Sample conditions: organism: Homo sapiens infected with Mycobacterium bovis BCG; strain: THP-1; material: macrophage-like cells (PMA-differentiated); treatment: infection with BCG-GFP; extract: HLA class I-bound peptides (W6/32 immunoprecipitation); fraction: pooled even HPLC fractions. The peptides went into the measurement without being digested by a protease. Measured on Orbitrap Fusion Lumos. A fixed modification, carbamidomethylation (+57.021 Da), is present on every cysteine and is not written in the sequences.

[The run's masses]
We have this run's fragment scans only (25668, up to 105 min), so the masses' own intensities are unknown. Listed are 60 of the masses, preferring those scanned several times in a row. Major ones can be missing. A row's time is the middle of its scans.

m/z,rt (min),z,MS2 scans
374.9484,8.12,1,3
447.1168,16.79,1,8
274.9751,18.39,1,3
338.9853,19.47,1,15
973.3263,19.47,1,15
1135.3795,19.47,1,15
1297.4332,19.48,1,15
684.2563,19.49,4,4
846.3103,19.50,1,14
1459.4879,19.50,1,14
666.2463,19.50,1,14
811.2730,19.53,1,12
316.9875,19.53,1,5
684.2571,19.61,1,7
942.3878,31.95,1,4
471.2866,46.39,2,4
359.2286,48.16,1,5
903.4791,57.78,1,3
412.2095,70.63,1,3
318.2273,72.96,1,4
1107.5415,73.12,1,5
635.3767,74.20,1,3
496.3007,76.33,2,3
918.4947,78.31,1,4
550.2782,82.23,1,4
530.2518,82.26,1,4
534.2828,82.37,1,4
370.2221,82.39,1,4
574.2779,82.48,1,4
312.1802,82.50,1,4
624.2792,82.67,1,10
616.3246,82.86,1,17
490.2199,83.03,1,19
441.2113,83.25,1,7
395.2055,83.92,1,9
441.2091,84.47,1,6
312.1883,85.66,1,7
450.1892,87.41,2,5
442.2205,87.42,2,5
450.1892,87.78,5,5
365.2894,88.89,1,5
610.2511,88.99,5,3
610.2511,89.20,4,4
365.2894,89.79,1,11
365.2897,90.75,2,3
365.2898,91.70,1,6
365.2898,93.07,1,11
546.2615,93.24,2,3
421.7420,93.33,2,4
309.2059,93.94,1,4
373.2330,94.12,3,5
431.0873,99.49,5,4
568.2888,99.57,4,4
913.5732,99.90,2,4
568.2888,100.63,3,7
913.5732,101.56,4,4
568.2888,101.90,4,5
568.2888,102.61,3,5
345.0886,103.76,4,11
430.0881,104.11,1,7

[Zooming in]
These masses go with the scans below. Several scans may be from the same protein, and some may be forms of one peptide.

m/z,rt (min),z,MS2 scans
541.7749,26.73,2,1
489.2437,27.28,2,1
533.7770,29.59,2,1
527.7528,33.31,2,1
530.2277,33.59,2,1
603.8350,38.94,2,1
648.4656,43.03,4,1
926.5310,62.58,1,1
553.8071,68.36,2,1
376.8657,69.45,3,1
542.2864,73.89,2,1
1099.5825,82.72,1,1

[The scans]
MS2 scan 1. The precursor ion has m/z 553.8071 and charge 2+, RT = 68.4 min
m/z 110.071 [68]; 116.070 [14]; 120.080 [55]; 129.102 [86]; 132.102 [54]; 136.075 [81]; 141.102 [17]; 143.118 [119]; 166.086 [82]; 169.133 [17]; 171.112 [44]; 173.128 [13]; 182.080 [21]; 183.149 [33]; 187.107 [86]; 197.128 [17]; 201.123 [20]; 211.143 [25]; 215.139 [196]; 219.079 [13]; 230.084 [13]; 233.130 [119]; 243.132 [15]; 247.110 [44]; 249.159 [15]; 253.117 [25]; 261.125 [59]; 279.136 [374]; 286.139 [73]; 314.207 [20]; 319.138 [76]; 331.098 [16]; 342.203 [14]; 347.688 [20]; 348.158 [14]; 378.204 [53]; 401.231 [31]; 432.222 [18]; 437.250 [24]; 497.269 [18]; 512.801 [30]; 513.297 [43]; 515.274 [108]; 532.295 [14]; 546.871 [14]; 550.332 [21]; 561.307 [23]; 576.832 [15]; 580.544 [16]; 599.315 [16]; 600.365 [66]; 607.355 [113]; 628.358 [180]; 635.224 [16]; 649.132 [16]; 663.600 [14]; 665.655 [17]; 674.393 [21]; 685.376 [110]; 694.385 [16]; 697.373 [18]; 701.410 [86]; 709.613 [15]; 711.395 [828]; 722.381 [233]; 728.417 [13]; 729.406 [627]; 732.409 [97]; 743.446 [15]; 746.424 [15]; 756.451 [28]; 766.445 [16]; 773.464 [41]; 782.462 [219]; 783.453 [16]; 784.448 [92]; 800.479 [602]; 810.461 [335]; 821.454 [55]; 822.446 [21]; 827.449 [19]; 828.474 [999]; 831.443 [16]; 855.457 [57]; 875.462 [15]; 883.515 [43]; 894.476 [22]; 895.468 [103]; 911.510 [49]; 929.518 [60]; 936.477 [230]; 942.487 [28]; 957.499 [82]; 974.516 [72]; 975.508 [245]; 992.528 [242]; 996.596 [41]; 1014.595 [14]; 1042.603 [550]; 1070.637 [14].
Fragment assignments: [(132.102, "y1"), (173.128, "internal-TV-CO"), (201.123, "internal-TV"), (215.139, "y2-CH4SO"), (247.110, "internal-VM[Oxidation]"), (261.125, "y2-H2O"), (279.136, "y2"), (314.207, "y3-CH4SO"), (348.158, "internal-TVM[Oxidation]"), (378.204, "y3"), (401.231, "b3"), (497.269, "b4-H2O"), (515.274, "b4"), (600.365, "a5"), (628.358, "b5"), (701.410, "a6"), (711.395, "b6-H2O"), (729.406, "b6"), (800.479, "a7"), (810.461, "b7-H2O"), (828.474, "b7"), (911.510, "b8-CH4SO"), (957.499, "b8-H2O"), (975.508, "b8")]
ID: RIMNLTVM[Oxidation]L (confident, 99%)
Protein: NudC domain-containing protein 1 (NUDCD1, Q96RS6, Homo sapiens)

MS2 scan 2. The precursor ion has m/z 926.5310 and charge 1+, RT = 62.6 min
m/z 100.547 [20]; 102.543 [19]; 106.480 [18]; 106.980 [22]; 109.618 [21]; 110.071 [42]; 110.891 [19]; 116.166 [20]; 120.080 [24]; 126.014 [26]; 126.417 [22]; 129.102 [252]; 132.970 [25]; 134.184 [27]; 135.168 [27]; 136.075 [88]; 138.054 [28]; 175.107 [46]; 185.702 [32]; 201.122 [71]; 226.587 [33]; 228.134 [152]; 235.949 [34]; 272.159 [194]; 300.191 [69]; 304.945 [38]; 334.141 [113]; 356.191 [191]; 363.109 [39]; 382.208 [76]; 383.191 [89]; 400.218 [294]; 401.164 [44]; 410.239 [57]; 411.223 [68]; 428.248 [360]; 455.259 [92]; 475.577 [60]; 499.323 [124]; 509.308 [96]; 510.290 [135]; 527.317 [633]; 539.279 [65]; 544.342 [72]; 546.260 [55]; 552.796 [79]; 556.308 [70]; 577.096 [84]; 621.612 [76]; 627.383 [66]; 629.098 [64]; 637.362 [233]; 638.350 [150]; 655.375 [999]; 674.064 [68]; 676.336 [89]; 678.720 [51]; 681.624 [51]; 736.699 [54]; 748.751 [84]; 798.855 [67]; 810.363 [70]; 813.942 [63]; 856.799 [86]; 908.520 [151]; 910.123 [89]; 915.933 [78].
Fragment assignments: [(175.107, "y2"), (201.122, "b2"), (228.134, "internal-VQ"), (272.159, "y3"), (300.191, "b3"), (356.191, "internal-QVQ"), (382.208, "y4-H2O"), (383.191, "y4-NH3"), (400.218, "y4"), (410.239, "b4-H2O"), (411.223, "b4-NH3"), (428.248, "b4"), (455.259, "internal-VQVQ"), (499.323, "a5"), (509.308, "b5-H2O"), (510.290, "b5-NH3"), (527.317, "b5"), (627.383, "a6"), (637.362, "b6-H2O"), (638.350, "b6-NH3"), (655.375, "b6"), (908.520, "prec-H2O")]
ID: SLVQVQPGV (confident, 99%)
Protein: Large proline-rich protein BAG6 (BAG6, P46379, Homo sapiens)

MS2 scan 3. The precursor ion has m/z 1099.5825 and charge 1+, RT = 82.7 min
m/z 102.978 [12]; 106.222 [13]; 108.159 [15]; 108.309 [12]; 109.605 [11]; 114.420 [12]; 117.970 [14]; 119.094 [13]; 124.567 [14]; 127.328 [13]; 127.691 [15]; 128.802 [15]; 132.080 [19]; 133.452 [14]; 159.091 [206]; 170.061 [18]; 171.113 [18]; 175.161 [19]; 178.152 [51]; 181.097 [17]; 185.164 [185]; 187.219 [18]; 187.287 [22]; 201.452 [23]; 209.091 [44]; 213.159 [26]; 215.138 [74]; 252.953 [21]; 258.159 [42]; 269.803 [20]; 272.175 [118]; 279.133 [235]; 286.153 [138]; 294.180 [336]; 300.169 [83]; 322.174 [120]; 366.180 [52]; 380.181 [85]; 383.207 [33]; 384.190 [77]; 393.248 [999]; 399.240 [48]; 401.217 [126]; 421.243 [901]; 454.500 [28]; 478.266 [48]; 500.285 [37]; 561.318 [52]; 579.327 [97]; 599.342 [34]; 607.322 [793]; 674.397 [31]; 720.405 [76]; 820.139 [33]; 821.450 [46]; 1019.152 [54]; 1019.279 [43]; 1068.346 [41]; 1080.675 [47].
Fragment assignments: [(159.091, "imm W"), (181.097, "a2"), (185.164, "internal-IV-CO"), (209.091, "b2"), (213.159, "internal-IV"), (215.138, "internal-IT"), (258.159, "internal-VW-CO"), (272.175, "internal-WI-CO"), (279.133, "y2"), (286.153, "internal-VW"), (294.180, "a3"), (300.169, "internal-WI"), (322.174, "b3"), (380.181, "y3"), (383.207, "internal-WIT-H2O"), (393.248, "a4"), (399.240, "internal-IVW"), (401.217, "internal-WIT"), (421.243, "b4"), (500.285, "internal-VWIT"), (579.327, "a5"), (607.322, "b5"), (720.405, "b6"), (821.450, "b7")]
ID: [Gln->pyro-Glu]-QPIVWITPY (confident, 99%)
Protein: Pescadillo homolog (PES1, O00541, Homo sapiens)

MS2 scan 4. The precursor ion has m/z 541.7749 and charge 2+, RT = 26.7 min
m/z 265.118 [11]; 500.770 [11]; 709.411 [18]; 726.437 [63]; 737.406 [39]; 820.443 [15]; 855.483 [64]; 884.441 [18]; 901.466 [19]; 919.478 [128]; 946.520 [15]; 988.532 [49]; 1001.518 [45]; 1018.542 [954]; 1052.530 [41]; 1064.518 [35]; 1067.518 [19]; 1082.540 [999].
Fragment assignments: [(265.118, "y2-CH4SO"), (737.406, "b7-NH3"), (884.441, "b8-NH3"), (901.466, "b8"), (1082.540, "prec")]
ID: SPRRGTVM[Oxidation]Y (possible, 60%)
Protein: Tubulin-folding cofactor B (TBCB, Q99426, Homo sapiens), if the peptide is right

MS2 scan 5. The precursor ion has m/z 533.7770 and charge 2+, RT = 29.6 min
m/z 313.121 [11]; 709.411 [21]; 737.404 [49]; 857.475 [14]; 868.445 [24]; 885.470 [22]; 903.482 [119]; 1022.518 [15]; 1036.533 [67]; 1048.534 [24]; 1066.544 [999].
Fragment assignments: [(313.121, "y2"), (737.404, "b7-NH3"), (857.475, "a8"), (868.445, "b8-NH3"), (885.470, "b8"), (1066.544, "prec")]
ID: SPRRGTVMY (probable, 90%)
Protein: Tubulin-folding cofactor B (TBCB, Q99426, Homo sapiens)

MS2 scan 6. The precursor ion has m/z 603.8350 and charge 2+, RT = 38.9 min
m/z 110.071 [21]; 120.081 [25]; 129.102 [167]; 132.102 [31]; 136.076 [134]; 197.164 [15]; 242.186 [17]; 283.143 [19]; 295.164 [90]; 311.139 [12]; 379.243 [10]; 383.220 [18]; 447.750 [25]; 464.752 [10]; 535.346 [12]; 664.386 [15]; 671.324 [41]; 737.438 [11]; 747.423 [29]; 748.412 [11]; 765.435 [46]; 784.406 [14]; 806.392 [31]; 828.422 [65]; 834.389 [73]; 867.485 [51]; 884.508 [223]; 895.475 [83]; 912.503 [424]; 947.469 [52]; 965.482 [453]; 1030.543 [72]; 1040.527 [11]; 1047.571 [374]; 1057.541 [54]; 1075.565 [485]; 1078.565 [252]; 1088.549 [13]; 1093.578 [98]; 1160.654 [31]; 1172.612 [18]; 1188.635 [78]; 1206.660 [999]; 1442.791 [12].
Fragment assignments: [(110.071, "imm H"), (120.081, "imm F"), (132.102, "y1"), (136.076, "imm Y"), (242.186, "b2"), (283.143, "internal-FY-CO"), (295.164, "y2"), (311.139, "internal-FY"), (379.243, "b3"), (383.220, "b6^2"), (447.750, "b7-H2O^2"), (535.346, "b4"), (664.386, "b5"), (737.438, "a6"), (747.423, "b6-H2O"), (748.412, "b6-NH3"), (765.435, "b6"), (828.422, "y6"), (884.508, "a7"), (895.475, "b7-NH3"), (912.503, "b7"), (947.469, "y7-H2O"), (965.482, "y7"), (1047.571, "a8"), (1075.565, "b8"), (1078.565, "y8"), (1206.660, "prec")]
ID: KLHRETFYL (confident, 99%)
Protein: G1/S-specific cyclin-E1 (CCNE1, P24864, Homo sapiens)

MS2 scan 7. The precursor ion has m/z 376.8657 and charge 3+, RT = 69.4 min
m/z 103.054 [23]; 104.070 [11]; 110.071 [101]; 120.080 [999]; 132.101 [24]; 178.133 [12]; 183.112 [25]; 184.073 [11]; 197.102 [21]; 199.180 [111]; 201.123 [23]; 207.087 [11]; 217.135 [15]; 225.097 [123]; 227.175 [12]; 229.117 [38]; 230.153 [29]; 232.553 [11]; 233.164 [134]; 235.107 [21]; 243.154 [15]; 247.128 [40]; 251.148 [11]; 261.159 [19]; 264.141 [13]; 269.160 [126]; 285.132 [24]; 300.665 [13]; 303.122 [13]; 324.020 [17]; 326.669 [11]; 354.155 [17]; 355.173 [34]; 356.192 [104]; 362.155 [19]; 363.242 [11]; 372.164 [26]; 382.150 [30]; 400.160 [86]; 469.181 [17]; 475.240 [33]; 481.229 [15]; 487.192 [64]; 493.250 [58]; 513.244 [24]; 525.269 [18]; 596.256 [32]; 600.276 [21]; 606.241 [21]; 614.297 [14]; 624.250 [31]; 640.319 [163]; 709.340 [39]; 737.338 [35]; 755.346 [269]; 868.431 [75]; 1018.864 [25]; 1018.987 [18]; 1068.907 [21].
Fragment assignments: [(110.071, "imm H"), (120.080, "imm F"), (132.101, "y1"), (197.102, "internal-HS-CO"), (199.180, "internal-LL-CO"), (201.123, "internal-LD-CO"), (207.087, "internal-HS-H2O"), (225.097, "internal-HS"), (227.175, "internal-LL"), (229.117, "internal-LD"), (233.164, "a2"), (247.128, "y4^2"), (251.148, "y2-H2O"), (261.159, "b2"), (269.160, "y2"), (285.132, "internal-FH"), (354.155, "internal-FHS-H2O"), (356.192, "y3"), (362.155, "internal-HSH"), (372.164, "internal-FHS"), (400.160, "internal-DFH"), (475.240, "y4-H2O"), (487.192, "internal-DFHS"), (493.250, "y4"), (513.244, "internal-LDFH"), (640.319, "y5"), (737.338, "y6-H2O"), (755.346, "y6"), (868.431, "y7")]
ID: FLLDFHSHL (confident, 99%)
Protein: MPN domain-containing protein (MPND, Q8N594, Homo sapiens)

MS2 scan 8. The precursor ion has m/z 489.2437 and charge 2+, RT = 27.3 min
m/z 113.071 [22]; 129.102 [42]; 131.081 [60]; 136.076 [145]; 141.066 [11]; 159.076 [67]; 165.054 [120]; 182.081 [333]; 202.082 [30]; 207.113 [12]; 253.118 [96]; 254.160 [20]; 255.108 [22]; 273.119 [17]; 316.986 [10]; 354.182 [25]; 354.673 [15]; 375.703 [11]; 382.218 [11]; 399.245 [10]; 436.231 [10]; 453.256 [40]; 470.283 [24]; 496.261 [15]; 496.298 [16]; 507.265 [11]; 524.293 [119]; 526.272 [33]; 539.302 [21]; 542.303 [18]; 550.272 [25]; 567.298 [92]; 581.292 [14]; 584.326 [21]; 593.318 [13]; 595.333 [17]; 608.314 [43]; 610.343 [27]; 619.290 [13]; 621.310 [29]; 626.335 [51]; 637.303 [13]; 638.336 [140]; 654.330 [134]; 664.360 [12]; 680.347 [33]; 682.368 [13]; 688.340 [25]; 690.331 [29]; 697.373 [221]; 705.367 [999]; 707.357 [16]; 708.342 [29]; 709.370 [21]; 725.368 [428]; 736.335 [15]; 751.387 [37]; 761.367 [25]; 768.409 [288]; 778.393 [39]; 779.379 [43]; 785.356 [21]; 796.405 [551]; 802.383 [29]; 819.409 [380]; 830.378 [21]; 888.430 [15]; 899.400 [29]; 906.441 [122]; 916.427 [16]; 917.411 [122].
Fragment assignments: [(131.081, "a2"), (136.076, "imm Y"), (141.066, "b2-H2O"), (159.076, "b2"), (182.081, "y1"), (202.082, "internal-SN"), (253.118, "y2"), (254.160, "internal-PR"), (255.108, "b3-H2O"), (273.119, "b3"), (354.182, "b7-H2O^2"), (354.673, "b7-NH3^2"), (382.218, "internal-PRQ"), (453.256, "internal-PRQA"), (496.261, "internal-NPRQ"), (524.293, "internal-PRQAA"), (526.272, "b5"), (608.314, "y5"), (626.335, "a6"), (637.303, "b6-NH3"), (654.330, "b6"), (688.340, "y6-NH3"), (697.373, "a7"), (705.367, "y6"), (707.357, "b7-H2O"), (708.342, "b7-NH3"), (725.368, "b7"), (768.409, "a8"), (778.393, "b8-H2O"), (779.379, "b8-NH3"), (796.405, "b8"), (802.383, "y7-NH3"), (819.409, "y7"), (888.430, "y8-H2O"), (906.441, "y8")]
ID: ASNPRQAAY (confident, 99%)
Protein: 5'-3' exoribonuclease 2 (XRN2, Q9H0D6, Homo sapiens)

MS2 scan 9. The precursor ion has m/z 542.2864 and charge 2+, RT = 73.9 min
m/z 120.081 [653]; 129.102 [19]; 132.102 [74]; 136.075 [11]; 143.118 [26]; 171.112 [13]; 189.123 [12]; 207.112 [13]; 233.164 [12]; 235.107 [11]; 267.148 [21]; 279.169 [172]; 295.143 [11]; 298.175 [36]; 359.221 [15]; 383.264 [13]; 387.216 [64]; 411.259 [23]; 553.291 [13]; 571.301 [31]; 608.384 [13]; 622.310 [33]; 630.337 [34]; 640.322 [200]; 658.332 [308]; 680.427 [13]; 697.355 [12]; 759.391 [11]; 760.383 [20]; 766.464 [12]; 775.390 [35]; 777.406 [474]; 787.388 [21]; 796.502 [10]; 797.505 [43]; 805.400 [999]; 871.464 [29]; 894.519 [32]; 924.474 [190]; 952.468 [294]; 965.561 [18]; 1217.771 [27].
Fragment assignments: [(120.081, "imm F"), (132.102, "y1"), (207.112, "internal-SF-CO"), (235.107, "internal-SF"), (267.148, "internal-FF-CO"), (279.169, "y2"), (295.143, "internal-FF"), (359.221, "a3"), (387.216, "b3"), (553.291, "b5-H2O"), (571.301, "b5"), (630.337, "a6"), (640.322, "b6-H2O"), (658.332, "b6"), (697.355, "y6"), (777.406, "a7"), (787.388, "b7-H2O"), (805.400, "b7"), (924.474, "a8"), (952.468, "b8")]
ID: RVMPSSFFL (confident, 99%)
Protein: TIP41-like protein (TIPRL, O75663, Homo sapiens)

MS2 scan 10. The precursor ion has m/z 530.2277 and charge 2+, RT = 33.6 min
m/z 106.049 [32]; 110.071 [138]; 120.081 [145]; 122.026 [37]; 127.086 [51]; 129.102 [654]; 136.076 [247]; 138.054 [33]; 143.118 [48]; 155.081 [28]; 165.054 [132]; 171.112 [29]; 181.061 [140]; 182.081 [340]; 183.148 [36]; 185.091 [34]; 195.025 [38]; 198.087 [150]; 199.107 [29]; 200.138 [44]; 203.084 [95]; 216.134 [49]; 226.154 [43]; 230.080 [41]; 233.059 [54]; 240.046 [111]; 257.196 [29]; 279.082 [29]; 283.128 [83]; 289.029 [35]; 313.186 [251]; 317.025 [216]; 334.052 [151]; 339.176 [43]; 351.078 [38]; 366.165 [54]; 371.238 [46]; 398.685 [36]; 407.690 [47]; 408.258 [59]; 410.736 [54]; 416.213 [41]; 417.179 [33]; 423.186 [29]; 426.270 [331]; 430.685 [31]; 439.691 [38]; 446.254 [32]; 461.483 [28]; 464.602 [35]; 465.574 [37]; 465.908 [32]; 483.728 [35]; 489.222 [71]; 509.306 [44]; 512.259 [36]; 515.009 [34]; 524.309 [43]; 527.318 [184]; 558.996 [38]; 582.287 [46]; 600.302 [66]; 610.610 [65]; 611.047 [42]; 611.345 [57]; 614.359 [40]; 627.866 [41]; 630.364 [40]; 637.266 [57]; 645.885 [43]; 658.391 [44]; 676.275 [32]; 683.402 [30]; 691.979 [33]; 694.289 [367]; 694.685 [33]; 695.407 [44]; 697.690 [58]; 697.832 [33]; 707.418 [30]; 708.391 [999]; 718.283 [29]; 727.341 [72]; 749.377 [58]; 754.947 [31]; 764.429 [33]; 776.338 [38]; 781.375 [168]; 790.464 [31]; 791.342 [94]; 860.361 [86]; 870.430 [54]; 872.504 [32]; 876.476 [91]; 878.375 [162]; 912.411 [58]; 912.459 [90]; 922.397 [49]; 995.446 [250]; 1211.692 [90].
Fragment assignments: [(136.076, "imm Y"), (182.081, "y1"), (279.082, "b2"), (366.165, "y3"), (416.213, "internal-KTEG"), (423.186, "y4"), (430.685, "b8-H2O^2"), (439.691, "b8^2"), (637.266, "b5"), (676.275, "b6-H2O"), (694.289, "b6"), (727.341, "b7-CH4SO"), (781.375, "y7"), (791.342, "b7"), (860.361, "b8-H2O"), (878.375, "b8"), (912.411, "y8")]
ID: M[Oxidation]MKTEGPSY (probable, 90%); or MM[Oxidation]KTEGPSY (unlikely, 10%)
The doubt is over which residue is modified.
Protein: Cyclin-K (CCNK, O75909, Homo sapiens)

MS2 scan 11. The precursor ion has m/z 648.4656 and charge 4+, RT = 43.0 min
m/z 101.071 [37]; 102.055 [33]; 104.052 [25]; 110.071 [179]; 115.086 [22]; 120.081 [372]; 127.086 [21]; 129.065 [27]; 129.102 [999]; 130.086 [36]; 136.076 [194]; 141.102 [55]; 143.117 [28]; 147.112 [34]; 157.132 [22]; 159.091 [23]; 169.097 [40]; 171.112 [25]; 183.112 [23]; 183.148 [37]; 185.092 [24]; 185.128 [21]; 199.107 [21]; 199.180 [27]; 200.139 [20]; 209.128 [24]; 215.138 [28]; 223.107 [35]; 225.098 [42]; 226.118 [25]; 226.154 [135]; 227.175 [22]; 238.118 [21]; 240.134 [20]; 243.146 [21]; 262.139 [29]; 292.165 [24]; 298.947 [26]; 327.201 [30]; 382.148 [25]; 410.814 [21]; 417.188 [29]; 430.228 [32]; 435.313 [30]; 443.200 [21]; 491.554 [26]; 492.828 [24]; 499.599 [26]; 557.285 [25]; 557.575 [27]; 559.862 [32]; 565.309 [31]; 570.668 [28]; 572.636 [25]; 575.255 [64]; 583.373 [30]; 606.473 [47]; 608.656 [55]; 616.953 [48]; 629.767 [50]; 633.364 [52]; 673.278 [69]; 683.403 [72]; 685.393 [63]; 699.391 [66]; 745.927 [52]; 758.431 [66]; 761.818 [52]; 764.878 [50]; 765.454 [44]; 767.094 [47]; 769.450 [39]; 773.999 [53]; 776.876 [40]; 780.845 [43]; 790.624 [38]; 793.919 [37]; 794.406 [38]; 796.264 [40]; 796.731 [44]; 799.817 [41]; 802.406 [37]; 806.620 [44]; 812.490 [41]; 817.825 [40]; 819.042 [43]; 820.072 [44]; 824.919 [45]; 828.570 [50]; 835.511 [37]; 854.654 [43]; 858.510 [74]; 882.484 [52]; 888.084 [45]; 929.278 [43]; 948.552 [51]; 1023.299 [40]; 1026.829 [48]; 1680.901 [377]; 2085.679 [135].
Fragment assignments: no ion series assigned
ID: unknown

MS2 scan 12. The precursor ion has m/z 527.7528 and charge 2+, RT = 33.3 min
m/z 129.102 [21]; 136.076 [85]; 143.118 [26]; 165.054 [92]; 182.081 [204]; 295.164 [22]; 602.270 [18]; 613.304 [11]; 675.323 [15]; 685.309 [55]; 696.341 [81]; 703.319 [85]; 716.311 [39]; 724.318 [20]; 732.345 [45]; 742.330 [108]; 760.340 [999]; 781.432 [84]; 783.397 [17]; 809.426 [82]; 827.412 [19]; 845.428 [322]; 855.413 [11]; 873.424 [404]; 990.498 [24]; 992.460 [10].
Fragment assignments: [(136.076, "imm Y"), (182.081, "y1"), (295.164, "y2"), (602.270, "b6"), (675.323, "a7"), (685.309, "b7-H2O"), (696.341, "b8-CH4SO"), (703.319, "b7"), (732.345, "a8"), (742.330, "b8-H2O"), (760.340, "b8"), (809.426, "b9-CH4SO"), (845.428, "a9"), (855.413, "b9-H2O"), (873.424, "b9")]
ID: M[Oxidation]PRGSGTGIY (possible, 60%); or CDRGLTGIY (unlikely, 25%)
The evidence is split between these peptides.
Protein: 5'-3' exoribonuclease 2 (XRN2, Q9H0D6, Homo sapiens), if the peptide is right

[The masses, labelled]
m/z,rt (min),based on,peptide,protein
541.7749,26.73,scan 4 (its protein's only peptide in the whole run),SPRRGTVM[Oxidation]Y (uncertain),"TBCB, if the peptide is right (rests on one peptide)"
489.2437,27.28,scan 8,ASNPRQAAY,XRN2
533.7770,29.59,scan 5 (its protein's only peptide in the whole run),SPRRGTVMY,TBCB (rests on one peptide)
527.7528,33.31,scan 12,M[Oxidation]PRGSGTGIY (uncertain),"XRN2, if the peptide is right"
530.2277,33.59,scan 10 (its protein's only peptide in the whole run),M[Oxidation]MKTEGPSY (site uncertain),CCNK (rests on one peptide)
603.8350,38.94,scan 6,KLHRETFYL,CCNE1
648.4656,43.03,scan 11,not assigned,-
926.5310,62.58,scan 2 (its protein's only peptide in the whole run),SLVQVQPGV,BAG6 (rests on one peptide)
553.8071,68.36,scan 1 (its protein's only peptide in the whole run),RIMNLTVM[Oxidation]L,NUDCD1 (rests on one peptide)
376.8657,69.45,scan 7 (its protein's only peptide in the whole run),FLLDFHSHL,MPND (rests on one peptide)
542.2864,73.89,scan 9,RVMPSSFFL,TIPRL
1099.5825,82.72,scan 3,[Gln->pyro-Glu]-QPIVWITPY,PES1